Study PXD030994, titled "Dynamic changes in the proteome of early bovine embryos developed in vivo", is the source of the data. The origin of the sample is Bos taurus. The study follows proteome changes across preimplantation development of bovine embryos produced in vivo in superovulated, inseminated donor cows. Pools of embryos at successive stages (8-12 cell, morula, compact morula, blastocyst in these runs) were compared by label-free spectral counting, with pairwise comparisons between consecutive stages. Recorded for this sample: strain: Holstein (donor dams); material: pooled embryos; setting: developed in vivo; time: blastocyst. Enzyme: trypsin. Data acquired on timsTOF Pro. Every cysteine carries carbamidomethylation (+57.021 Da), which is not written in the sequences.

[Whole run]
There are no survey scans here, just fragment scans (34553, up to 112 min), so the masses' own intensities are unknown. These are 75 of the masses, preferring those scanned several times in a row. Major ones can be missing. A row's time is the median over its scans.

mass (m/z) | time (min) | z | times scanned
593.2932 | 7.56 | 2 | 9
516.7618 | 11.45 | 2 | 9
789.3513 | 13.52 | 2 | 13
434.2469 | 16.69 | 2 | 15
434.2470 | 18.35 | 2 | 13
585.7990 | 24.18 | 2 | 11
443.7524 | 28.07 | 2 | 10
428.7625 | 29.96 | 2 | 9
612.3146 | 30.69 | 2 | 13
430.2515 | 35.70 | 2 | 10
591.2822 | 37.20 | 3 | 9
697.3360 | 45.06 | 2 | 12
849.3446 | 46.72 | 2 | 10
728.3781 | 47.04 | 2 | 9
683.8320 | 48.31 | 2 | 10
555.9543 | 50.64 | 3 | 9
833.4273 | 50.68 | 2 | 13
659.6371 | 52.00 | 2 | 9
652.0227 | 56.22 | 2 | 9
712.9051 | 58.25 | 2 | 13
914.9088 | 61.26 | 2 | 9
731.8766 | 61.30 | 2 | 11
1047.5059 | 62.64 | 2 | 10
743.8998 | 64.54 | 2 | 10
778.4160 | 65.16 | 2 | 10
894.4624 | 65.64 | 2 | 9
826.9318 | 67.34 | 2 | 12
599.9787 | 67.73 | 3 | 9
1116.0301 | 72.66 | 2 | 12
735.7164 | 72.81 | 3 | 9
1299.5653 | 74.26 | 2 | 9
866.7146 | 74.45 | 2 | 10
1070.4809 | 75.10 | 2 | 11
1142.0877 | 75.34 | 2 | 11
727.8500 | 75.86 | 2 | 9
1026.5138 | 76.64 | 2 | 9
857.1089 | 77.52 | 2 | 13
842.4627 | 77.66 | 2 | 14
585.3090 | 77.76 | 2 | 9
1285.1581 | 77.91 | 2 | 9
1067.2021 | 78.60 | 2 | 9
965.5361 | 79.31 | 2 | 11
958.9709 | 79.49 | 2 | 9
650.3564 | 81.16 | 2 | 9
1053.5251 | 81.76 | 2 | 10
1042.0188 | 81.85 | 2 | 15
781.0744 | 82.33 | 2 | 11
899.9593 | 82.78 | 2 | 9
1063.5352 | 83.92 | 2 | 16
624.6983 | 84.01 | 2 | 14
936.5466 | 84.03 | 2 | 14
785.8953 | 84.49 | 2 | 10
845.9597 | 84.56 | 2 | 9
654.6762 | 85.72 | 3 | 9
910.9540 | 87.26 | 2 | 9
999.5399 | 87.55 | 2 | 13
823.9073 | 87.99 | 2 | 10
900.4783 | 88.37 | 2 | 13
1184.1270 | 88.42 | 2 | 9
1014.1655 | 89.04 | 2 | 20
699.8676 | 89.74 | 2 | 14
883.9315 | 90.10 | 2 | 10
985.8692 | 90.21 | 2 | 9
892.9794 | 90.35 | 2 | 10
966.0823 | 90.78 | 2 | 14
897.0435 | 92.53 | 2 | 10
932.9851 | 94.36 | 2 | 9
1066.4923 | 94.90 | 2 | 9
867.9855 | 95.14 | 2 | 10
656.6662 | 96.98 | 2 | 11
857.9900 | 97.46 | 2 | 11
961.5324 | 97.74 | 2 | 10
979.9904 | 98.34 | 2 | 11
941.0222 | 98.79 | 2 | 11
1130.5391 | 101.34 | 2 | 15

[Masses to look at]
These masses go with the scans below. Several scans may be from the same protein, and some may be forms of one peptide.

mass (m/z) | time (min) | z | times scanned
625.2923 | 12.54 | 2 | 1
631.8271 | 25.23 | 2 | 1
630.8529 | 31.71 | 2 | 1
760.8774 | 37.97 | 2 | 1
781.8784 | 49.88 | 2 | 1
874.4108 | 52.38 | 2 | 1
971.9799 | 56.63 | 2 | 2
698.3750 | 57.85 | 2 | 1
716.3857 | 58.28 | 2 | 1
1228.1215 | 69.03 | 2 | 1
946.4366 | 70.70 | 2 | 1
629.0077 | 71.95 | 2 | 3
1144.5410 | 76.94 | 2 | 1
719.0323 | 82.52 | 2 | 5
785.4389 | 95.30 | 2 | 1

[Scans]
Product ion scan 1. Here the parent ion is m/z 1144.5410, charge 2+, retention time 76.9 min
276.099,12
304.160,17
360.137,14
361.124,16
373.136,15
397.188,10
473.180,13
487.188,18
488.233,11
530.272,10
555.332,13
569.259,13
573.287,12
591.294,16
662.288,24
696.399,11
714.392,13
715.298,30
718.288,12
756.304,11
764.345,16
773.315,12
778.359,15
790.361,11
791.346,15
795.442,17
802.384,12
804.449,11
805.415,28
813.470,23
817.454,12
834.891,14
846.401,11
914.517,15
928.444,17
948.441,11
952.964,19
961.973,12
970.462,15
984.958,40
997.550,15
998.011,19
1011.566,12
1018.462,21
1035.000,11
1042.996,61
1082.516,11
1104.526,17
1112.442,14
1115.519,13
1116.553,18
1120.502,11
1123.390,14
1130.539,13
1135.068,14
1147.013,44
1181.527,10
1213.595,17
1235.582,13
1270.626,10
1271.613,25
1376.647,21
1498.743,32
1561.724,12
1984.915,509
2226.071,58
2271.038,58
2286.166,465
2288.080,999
Putative IDs:
1. GFVPNM[Oxidation]QVEGVFYVNDSLEK | fairly high, 90%
Source protein: RNA-splicing ligase RtcB homolog (RTCB, Q5E9T9)
Assignments: y5 = 591.294, y10 = 1213.595, y11 = 1270.626, y13 = 1498.743, y17 = 1984.915, b3 = 304.160, b6 = 662.288, b7 = 790.361, b9 = 1018.462, y5-H2O = 573.287, b7-NH3 = 773.315, precursor = 2288.080, int. PNM[Oxidation]QVE = 715.298

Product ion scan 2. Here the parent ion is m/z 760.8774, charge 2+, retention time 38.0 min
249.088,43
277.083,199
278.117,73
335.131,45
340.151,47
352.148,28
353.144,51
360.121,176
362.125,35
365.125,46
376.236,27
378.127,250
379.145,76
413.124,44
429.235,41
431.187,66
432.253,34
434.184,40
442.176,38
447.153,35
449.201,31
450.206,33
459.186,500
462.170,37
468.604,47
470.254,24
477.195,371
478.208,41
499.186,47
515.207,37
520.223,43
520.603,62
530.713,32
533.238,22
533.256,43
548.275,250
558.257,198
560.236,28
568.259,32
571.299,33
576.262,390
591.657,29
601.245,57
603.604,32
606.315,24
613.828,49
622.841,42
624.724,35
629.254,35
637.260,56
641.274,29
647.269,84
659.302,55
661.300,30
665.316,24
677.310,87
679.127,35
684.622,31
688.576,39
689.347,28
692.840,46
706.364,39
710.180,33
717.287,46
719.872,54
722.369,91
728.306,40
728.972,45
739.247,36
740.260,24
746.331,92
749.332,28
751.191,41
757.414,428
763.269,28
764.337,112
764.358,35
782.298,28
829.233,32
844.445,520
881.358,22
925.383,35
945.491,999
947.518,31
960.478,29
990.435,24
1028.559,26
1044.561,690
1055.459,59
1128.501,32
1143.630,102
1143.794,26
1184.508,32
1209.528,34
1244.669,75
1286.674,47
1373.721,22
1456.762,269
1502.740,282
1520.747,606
Putative IDs:
1. M[Oxidation]ETVVTSPVEGTVR | high, 99%
Source protein: Pyruvate carboxylase, mitochondrial (PC, Q29RK2)
Assignments: y4 = 432.253, y7 = 757.414, y8 = 844.445, y9 = 945.491, y10 = 1044.561, y11 = 1143.630, y12 = 1244.669, y12(2+) = 622.841, y13 = 1373.721, b2 = 277.083, b3 = 378.127, b4 = 477.195, b5 = 576.262, b6 = 677.310, b7 = 764.337, b9 = 960.478, y12-H2O(2+) = 613.828, b3-H2O = 360.121, b4-H2O = 459.186, b5-H2O = 558.257, b6-H2O = 659.302, b7-H2O = 746.331, b11-H2O = 1128.501, a2 = 249.088, a4 = 449.201, precursor = 1520.747

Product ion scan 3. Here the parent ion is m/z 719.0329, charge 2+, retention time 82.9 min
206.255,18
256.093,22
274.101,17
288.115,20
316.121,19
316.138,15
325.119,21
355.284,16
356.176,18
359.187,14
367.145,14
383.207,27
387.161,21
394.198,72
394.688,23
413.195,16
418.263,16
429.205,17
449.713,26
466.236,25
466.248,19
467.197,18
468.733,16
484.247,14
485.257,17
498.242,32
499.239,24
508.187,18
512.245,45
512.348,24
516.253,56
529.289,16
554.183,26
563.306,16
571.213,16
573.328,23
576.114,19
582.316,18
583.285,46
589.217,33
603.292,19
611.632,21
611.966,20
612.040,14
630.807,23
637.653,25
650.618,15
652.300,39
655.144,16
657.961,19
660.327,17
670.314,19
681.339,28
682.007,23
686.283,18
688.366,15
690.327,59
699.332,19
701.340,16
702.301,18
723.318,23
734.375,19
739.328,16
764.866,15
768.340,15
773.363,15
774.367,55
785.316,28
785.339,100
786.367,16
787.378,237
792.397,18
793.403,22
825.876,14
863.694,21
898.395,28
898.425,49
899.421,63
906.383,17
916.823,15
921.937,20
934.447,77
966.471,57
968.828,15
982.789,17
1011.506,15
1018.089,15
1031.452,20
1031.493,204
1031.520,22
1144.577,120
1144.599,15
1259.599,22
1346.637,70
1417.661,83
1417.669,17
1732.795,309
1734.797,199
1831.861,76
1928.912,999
Putative IDs: unassigned

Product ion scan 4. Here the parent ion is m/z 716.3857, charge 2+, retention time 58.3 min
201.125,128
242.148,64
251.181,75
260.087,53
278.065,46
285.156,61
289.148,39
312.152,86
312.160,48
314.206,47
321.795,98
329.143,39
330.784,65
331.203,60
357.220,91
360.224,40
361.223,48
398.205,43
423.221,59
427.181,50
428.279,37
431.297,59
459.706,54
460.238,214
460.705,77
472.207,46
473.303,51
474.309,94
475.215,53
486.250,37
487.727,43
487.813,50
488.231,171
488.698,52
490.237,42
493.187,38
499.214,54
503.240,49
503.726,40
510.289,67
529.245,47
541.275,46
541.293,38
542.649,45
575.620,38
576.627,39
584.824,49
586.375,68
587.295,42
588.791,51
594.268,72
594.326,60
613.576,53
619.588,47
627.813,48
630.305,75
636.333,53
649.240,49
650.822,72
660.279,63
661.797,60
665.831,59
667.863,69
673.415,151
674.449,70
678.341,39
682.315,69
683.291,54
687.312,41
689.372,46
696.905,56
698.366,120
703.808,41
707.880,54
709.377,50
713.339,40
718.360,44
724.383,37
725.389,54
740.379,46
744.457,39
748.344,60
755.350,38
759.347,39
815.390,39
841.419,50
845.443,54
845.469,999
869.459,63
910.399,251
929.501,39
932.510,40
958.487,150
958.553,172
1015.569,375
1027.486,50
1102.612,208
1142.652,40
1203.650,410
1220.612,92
Putative IDs:
1. VETSGIGDSILNVK | high, 99%
Source protein: ZC3H11A protein (ZC3H11A, A5PKI2)
Assignments: y3 = 360.224, y4 = 473.303, y6 = 673.415, y8 = 845.469, y9 = 958.553, y10 = 1015.569, y11 = 1102.612, y12 = 1203.650, b6 = 587.295, b8 = 759.347, b3-H2O = 312.152, a2 = 201.125, precursor-NH3(2+) = 707.880, int. GDS = 260.087, int. SIL = 314.206

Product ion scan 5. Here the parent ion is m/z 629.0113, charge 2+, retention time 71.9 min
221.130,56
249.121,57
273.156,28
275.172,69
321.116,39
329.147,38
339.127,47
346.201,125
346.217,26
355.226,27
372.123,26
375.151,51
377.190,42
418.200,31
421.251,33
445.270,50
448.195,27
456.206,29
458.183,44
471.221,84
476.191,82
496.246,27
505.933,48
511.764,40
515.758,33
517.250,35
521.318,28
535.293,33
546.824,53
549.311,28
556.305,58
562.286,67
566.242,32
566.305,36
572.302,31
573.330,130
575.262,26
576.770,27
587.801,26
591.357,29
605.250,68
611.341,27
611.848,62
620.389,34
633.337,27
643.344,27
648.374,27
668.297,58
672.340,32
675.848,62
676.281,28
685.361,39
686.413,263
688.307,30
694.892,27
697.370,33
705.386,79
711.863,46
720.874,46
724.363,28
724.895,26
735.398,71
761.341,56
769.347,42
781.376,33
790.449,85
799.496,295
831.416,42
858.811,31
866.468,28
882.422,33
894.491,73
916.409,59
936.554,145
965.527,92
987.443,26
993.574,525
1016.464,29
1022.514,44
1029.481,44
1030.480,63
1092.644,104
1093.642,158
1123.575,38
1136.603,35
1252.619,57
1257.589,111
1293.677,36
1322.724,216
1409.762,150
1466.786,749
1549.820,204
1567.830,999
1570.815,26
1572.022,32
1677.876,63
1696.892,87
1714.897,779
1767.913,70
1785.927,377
Putative IDs: not identified

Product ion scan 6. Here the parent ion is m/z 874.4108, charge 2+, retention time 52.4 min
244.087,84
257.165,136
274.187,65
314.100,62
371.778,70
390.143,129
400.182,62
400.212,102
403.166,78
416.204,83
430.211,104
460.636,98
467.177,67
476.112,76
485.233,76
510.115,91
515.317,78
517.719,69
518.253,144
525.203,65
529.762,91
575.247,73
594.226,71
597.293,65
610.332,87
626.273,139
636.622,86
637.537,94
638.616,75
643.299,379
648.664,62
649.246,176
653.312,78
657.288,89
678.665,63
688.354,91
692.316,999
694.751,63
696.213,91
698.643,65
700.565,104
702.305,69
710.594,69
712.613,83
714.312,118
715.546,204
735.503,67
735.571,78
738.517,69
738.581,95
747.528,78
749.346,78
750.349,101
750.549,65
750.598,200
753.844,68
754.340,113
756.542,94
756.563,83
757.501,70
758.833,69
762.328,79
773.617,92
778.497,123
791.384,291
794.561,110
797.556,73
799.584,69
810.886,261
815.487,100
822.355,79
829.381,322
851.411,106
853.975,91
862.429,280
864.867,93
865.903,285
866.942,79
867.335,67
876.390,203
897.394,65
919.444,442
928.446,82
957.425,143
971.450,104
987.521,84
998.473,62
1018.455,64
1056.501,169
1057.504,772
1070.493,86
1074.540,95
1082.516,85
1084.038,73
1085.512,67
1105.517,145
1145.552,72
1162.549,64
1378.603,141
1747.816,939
Putative IDs:
1. GALQDSAWQVSSEDVR | high, 99%
Source protein: LAS1 like ribosome biogenesis factor (LAS1L, A0AAA9SQQ3)
Assignments: y2 = 274.187, y4 = 518.253, y6 = 692.316, y7 = 791.384, y8 = 919.444, y9 = 1105.517, y12 = 1378.603, y13(2+) = 753.844, b5 = 485.233, b7 = 643.299, b8 = 829.381, b9 = 957.425, b10 = 1056.501, b7-NH3 = 626.273, precursor-NH3(2+) = 865.903, precursor = 1747.816, y13(2+) 13C = 754.340

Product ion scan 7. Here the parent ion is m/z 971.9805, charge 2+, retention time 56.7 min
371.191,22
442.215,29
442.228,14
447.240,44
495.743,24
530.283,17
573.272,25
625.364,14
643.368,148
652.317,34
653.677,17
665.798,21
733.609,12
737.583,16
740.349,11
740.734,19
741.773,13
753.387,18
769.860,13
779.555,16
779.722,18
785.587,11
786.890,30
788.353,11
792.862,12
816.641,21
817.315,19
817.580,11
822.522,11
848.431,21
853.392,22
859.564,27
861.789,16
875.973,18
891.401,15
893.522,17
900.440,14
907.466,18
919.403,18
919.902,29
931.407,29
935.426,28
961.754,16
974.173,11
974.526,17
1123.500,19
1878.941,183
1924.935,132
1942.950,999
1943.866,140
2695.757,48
Putative IDs:
1. EQLAQAM[Oxidation]FDHIPVGVGSK | fairly high, 90%
Source protein: RNA-splicing ligase RtcB homolog (RTCB, Q5E9T9)
Assignments: y7 = 643.368, y9 = 893.522, y15(2+) = 786.890, y17(2+) = 907.466, b3 = 371.191, b4 = 442.228, b7 = 788.353, b8 = 935.426, y7-H2O = 625.364, b13-NH3(2+) = 740.349, precursor = 1942.950

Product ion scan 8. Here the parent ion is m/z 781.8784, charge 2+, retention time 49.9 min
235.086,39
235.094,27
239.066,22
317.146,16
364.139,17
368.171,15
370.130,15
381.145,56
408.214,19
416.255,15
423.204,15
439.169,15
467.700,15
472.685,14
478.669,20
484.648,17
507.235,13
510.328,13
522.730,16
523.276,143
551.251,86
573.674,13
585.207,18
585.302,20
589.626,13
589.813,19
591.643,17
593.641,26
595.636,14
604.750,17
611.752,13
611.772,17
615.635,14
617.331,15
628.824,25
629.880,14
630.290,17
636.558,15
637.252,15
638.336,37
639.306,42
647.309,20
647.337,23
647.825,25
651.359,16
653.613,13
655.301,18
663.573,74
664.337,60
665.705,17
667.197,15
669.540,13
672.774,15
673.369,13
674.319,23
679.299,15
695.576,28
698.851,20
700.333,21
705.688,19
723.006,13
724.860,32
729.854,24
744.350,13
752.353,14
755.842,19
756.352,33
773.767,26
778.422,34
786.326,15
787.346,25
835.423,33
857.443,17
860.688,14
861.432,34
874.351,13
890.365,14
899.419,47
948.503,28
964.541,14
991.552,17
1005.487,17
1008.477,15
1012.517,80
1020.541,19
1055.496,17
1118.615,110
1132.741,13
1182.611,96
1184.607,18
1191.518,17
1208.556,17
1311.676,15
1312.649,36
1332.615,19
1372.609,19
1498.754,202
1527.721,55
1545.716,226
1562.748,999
Putative IDs:
1. NHEGLLLM[Oxidation]DTTFR | high, 99%
Source protein: Pyruvate carboxylase, mitochondrial (PC, Q29RK2)
Assignments: y5 = 639.306, y6 = 786.326, y7 = 899.419, y8 = 1012.517, y10 = 1182.611, y11 = 1311.676, y12(2+) = 724.860, b3 = 381.145, b5 = 551.251, b6 = 664.337, y7-CH4SO = 835.423, y8-CH4SO = 948.503, y10-CH4SO = 1118.615, y11-H2O(2+) = 647.337, y11-NH3(2+) = 647.825, b2-NH3 = 235.086, b6-NH3 = 647.309, precursor = 1562.748

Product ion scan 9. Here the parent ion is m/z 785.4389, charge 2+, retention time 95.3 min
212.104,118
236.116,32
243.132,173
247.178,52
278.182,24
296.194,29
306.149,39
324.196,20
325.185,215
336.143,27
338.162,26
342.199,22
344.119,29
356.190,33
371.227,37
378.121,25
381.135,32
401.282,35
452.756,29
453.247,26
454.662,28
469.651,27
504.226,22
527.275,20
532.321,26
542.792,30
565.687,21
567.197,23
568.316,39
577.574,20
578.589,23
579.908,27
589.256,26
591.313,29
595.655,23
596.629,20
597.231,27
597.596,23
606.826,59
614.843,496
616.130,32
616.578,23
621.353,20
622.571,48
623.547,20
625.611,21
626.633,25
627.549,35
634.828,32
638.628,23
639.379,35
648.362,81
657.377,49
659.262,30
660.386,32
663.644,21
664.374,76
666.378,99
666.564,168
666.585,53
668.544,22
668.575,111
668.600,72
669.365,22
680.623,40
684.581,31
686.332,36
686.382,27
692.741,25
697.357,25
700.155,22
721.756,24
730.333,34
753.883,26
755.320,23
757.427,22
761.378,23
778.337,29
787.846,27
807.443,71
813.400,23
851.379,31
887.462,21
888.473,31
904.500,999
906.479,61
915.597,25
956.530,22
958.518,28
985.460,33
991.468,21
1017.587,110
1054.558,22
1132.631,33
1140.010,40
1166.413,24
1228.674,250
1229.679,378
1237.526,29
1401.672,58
Putative IDs:
1. ELVPNIPFQMLLR | high, 99%
Source protein: Pyruvate carboxylase, mitochondrial (PC, Q29RK2)
Assignments: y3 = 401.282, y4 = 532.321, y5 = 660.386, y6 = 807.443, y7 = 904.500, y7(2+) = 452.756, y8 = 1017.587, y10 = 1228.674, y10(2+) = 614.843, y11(2+) = 664.374, b2 = 243.132, b3 = 342.199, b6 = 666.378, y7-NH3 = 887.462, b3-H2O = 324.196, b6-H2O = 648.362, int. PNI = 325.185, int. PFQM = 504.226, int. PNIPFQ = 697.357, y10 13C = 1229.679

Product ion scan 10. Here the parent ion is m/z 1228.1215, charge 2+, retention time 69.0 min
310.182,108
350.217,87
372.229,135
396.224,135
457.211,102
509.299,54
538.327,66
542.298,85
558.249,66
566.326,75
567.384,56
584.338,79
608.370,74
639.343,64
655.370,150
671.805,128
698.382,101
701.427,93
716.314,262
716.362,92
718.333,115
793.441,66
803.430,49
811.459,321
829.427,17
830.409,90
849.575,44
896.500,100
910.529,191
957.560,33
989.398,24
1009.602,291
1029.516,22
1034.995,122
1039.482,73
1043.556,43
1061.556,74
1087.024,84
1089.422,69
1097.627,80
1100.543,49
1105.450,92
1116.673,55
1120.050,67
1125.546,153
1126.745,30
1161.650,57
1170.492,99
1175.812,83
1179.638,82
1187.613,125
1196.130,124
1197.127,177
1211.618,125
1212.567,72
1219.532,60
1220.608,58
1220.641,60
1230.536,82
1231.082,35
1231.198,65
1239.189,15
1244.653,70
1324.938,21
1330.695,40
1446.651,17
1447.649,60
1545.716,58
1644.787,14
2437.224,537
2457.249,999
Putative IDs:
1. IAALQSAGVVVSM[Oxidation]SPAQLGTTM[Oxidation]YK | fairly high, 90%
Source protein: Succinate--CoA ligase [ADP/GDP-forming] subunit alpha, mitochondrial (SUCLG1, Q58DR8)
Assignments: y3 = 457.211, y4 = 558.249, y6 = 716.314, y10 = 1125.546, y11 = 1212.567, y13 = 1446.651, y14 = 1545.716, y15 = 1644.787, y21(2+) = 1100.543, b6 = 584.338, b7 = 655.370, b9 = 811.459, b10 = 910.529, b11 = 1009.602, b14 = 1330.695, y10-CH4SO = 1061.556, y12-NH3(2+) = 671.805, y20-H2O(2+) = 1034.995, b6-H2O = 566.326, b9-H2O = 793.441, precursor-CH4SO(2+) = 1196.130

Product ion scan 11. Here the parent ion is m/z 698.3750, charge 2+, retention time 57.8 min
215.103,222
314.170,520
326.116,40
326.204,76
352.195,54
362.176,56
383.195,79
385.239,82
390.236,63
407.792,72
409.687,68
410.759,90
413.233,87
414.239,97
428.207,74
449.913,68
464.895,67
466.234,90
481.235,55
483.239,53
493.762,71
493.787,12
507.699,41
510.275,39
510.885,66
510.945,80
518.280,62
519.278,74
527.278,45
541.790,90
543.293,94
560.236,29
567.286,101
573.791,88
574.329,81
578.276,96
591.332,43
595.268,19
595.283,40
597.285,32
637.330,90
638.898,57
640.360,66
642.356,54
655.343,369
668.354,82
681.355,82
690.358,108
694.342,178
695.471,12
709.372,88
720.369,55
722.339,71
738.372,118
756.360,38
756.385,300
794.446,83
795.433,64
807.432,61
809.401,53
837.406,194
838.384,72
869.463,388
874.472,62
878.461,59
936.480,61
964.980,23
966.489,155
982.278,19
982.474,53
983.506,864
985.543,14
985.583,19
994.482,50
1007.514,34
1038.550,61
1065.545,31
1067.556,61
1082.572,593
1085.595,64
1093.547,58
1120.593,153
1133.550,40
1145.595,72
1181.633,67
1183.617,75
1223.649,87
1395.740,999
Putative IDs:
1. DVVVNLTHELEK | high, 99%
Source protein: Tuftelin-interacting protein 11 (TFIP11, Q29RR5)
Assignments: y4 = 518.280, y5 = 655.343, y6 = 756.385, y7 = 869.463, y8 = 983.506, y9 = 1082.572, y9(2+) = 541.790, y10 = 1181.633, y10(2+) = 591.332, b2 = 215.103, b3 = 314.170, b4 = 413.233, b5 = 527.278, b6 = 640.360, b8 = 878.461, b9 = 1007.514, b10 = 1120.593, y5-H2O = 637.330, y6-H2O = 738.372, y8-NH3 = 966.489, y9-NH3 = 1065.545, a4 = 385.239, precursor = 1395.740, int. LTH = 352.195, int. NLTH = 466.234, int. LTHE = 481.235

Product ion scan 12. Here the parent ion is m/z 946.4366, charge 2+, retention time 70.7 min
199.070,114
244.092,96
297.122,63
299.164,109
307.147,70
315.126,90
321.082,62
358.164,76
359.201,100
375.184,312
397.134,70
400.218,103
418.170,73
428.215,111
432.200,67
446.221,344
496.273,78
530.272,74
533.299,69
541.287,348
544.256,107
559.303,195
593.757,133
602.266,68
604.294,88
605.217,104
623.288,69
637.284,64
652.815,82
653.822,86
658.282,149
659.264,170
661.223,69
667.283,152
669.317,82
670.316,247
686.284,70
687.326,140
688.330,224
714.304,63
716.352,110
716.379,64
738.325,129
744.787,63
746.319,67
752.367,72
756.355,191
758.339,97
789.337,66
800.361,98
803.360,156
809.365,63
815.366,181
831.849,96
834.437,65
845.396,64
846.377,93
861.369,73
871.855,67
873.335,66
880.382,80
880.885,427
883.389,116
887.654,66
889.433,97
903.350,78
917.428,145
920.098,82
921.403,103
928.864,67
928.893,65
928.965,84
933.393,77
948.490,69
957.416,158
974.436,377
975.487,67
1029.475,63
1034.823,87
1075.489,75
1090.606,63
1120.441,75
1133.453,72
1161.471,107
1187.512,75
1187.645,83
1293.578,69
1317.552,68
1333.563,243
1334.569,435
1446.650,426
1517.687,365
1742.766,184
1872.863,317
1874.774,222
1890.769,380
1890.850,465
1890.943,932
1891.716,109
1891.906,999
Putative IDs:
1. ITVNGDSSAETEELANEI | fairly high, 90%
Source protein: N-alpha-acetyltransferase 15, NatA auxiliary subunit (NAA15, A0AAA9RY84)
Assignments: y3 = 375.184, y4 = 446.221, y5 = 559.303, b7 = 687.326, b9 = 845.396, b10 = 974.436, b11 = 1075.489, b13 = 1333.563, b14 = 1446.650, b15 = 1517.687, y4-H2O = 428.215, y7-NH3 = 800.361, y9-H2O = 1029.475, b7-H2O = 669.317, b8-H2O = 756.355, b10-NH3 = 957.416, b17-H2O = 1742.766, int. ANE = 315.126

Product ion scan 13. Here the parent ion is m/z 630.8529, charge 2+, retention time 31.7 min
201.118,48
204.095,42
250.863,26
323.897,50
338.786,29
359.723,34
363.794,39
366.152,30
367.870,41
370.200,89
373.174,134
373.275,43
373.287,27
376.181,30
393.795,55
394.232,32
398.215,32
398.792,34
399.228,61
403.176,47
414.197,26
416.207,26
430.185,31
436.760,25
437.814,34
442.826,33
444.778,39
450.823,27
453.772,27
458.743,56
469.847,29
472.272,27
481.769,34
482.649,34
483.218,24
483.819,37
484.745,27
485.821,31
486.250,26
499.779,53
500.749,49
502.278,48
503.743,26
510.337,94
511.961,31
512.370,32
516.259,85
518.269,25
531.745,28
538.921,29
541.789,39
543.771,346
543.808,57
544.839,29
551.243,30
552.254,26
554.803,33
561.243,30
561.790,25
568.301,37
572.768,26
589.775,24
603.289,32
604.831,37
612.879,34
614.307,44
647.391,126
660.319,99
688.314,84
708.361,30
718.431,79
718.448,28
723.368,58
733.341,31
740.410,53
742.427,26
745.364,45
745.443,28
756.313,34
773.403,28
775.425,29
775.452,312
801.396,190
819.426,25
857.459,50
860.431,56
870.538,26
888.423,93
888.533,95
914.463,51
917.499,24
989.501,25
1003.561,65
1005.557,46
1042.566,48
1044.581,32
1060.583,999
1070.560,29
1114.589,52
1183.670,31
Putative IDs:
1. SIGDLGAHHLLK | high, 99%
Source protein: Methylthioribose-1-phosphate isomerase (MRI1, Q2NL31)
Assignments: y3 = 373.275, y4 = 510.337, y5 = 647.391, y6 = 718.431, y6(2+) = 359.723, y7 = 775.452, y8 = 888.533, y8(2+) = 444.778, y9 = 1003.561, y9(2+) = 502.278, y10 = 1060.583, b2 = 201.118, b4 = 373.174, b5 = 486.250, b7 = 614.307, b8(2+) = 376.181, b9 = 888.423, b11 = 1114.589, y10-H2O = 1042.566, a9 = 860.431

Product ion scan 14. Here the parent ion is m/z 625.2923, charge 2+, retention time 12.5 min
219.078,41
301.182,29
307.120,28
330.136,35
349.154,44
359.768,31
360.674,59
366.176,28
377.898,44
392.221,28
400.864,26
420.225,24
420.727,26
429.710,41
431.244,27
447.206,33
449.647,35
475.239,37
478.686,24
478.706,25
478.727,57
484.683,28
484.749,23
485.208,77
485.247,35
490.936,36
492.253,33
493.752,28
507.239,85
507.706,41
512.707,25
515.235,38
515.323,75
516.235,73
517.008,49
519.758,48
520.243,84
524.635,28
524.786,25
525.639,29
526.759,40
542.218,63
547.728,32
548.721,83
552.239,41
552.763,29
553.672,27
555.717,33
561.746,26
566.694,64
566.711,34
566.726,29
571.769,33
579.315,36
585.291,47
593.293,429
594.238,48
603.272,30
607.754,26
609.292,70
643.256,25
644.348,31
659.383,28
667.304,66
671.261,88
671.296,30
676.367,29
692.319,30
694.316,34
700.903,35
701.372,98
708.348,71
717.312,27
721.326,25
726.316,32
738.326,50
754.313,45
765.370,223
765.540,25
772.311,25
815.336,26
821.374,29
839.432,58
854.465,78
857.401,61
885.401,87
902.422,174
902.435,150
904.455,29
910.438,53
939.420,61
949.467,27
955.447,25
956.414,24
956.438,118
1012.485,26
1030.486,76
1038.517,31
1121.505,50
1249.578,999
Putative IDs:
1. FAEHGETLAM[Oxidation]K | high, 99%
Source protein: N-alpha-acetyltransferase 15, NatA auxiliary subunit (NAA15, A0AAA9RY84)
Assignments: y5 = 579.315, y6 = 708.348, y7 = 765.370, y8 = 902.435, y9(2+) = 516.235, b4 = 485.208, b6 = 671.261, b7 = 772.311, b8 = 885.401, b9 = 956.438, b9(2+) = 478.727, b10(2+) = 552.239, y3-CH4SO = 301.182, y7-CH4SO = 701.372, y9-H2O(2+) = 507.239, y10-CH4SO = 1038.517, b3-H2O = 330.136, b7-H2O = 754.313, a8 = 857.401, precursor-CH4SO(2+) = 593.293, precursor = 1249.578

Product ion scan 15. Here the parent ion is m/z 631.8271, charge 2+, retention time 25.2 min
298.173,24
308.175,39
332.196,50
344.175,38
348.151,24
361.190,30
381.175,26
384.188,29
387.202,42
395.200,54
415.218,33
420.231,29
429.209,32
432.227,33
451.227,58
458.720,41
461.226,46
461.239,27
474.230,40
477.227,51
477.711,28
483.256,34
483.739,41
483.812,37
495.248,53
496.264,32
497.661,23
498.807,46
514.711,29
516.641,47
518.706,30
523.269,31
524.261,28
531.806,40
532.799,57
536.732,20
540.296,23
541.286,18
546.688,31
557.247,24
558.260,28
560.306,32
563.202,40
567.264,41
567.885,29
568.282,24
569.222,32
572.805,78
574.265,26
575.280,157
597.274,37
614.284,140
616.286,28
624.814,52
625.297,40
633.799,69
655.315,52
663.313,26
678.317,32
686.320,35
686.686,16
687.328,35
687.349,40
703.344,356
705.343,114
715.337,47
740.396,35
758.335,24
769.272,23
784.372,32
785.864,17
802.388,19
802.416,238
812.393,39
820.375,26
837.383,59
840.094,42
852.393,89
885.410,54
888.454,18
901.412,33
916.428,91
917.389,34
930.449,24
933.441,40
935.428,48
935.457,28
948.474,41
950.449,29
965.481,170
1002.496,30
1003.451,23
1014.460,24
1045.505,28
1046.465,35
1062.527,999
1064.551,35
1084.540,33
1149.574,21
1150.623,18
Putative IDs:
1. ISPYVAHSFNK | high, 99%
Source protein: Pyruvate carboxylase, mitochondrial (PC, Q29RK2)
Assignments: y4 = 495.248, y6 = 703.344, y7 = 802.416, y8 = 965.481, y9 = 1062.527, y10 = 1149.574, y10(2+) = 575.280, b3 = 298.173, b4 = 461.239, b5 = 560.306, b9 = 1002.496, y6-NH3 = 686.320, y8-NH3 = 948.474, y8-H2O(2+) = 474.230, y9-NH3 = 1045.505, y9-NH3(2+) = 523.269, int. SPY = 348.151, int. VAHS = 395.200, int. PYVAH = 568.282, int. PYVAHS = 655.315

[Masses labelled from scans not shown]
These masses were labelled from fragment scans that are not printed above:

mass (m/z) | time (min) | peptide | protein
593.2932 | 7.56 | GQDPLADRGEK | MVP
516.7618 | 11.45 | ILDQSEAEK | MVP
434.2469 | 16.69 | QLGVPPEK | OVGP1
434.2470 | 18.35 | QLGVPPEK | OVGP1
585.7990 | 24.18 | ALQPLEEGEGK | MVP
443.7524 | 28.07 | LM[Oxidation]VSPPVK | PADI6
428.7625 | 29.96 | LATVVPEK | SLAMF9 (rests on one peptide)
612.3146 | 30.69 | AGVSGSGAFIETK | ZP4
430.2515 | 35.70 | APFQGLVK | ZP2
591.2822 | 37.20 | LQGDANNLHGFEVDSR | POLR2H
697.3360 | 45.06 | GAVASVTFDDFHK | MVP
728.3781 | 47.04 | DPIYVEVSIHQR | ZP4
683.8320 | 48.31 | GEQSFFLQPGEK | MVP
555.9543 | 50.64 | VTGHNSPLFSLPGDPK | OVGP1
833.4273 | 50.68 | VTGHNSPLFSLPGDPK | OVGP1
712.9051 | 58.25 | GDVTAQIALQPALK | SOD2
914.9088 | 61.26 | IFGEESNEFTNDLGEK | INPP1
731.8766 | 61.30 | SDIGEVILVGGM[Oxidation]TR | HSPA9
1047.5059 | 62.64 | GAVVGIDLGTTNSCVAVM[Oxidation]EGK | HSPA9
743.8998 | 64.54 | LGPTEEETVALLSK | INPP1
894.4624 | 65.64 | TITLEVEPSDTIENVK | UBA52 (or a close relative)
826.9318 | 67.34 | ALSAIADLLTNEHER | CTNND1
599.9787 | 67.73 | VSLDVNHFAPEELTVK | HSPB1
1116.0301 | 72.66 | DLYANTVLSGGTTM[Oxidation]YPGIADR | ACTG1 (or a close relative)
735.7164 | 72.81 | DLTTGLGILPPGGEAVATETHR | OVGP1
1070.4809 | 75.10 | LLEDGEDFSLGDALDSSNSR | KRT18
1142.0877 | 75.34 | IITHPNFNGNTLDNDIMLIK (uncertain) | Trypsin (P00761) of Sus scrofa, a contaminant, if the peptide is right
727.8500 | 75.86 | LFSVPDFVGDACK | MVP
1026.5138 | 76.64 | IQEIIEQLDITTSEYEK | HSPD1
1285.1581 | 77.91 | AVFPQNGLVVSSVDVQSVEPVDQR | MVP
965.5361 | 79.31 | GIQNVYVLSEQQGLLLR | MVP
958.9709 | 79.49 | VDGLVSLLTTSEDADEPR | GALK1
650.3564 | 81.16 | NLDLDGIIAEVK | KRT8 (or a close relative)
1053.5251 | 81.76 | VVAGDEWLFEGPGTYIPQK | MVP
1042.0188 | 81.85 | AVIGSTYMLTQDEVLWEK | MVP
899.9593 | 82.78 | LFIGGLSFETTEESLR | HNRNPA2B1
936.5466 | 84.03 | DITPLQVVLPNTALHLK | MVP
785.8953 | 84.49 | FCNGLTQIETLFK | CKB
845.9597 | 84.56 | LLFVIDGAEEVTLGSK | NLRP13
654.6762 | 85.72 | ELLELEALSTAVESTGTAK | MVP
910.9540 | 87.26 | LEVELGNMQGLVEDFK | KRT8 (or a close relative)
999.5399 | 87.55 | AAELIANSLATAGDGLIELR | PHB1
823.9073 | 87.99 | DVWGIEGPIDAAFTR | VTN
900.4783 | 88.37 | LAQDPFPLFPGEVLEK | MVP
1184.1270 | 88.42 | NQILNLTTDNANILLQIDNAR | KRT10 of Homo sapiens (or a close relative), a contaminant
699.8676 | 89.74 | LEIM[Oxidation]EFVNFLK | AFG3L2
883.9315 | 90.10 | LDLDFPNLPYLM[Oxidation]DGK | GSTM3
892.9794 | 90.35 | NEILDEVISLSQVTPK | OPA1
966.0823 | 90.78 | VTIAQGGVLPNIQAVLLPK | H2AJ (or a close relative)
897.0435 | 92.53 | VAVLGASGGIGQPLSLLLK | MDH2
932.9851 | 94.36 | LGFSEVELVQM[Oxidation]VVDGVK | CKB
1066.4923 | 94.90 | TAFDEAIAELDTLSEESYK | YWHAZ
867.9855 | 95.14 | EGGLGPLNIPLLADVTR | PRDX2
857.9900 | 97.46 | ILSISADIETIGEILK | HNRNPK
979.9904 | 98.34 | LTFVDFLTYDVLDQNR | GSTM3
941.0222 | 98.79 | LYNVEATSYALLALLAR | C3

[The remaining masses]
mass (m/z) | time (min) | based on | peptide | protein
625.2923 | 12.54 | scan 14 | FAEHGETLAM[Oxidation]K | NAA15
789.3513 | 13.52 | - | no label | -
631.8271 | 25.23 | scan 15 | ISPYVAHSFNK | PC
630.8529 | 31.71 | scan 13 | SIGDLGAHHLLK | MRI1
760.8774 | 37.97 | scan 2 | M[Oxidation]ETVVTSPVEGTVR | PC
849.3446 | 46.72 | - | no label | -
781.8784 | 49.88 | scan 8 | NHEGLLLM[Oxidation]DTTFR | PC
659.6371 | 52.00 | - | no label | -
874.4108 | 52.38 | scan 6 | GALQDSAWQVSSEDVR | LAS1L
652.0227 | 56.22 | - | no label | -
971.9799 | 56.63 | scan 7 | EQLAQAM[Oxidation]FDHIPVGVGSK | RTCB
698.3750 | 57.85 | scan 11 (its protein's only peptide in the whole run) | DVVVNLTHELEK | TFIP11 (rests on one peptide)
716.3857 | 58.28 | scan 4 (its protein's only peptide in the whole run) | VETSGIGDSILNVK | ZC3H11A (rests on one peptide)
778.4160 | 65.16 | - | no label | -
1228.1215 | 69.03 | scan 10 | IAALQSAGVVVSM[Oxidation]SPAQLGTTM[Oxidation]YK | SUCLG1
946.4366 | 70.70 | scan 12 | ITVNGDSSAETEELANEI | NAA15
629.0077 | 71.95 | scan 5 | no label | -
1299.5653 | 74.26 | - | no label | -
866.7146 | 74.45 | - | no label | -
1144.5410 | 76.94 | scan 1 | GFVPNM[Oxidation]QVEGVFYVNDSLEK | RTCB
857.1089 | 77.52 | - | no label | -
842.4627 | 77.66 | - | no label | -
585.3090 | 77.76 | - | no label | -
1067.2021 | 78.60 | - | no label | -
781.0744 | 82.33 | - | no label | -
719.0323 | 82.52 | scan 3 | no label | -
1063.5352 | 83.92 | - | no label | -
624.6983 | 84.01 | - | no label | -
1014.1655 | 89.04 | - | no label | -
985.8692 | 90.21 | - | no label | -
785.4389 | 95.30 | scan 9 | ELVPNIPFQMLLR | PC
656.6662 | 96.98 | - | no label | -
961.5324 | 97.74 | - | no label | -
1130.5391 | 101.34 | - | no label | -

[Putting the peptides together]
- Scans 1 and 7: 2 peptides of RNA-splicing ligase RtcB homolog (RTCB, Q5E9T9). These scans cover residues 25-44 and 141-158 of its 505 residues.
- Scans 2, 8, 9 and 15: 4 peptides of Pyruvate carboxylase, mitochondrial (PC, Q29RK2). These scans cover residues 559-571, 590-600, 632-644 and 1145-1158 of its 1178 residues.
- Scans 12 and 14: 2 peptides of N-alpha-acetyltransferase 15, NatA auxiliary subunit (NAA15, A0AAA9RY84). These scans cover residues 133-143 and 940-957 of its 957 residues.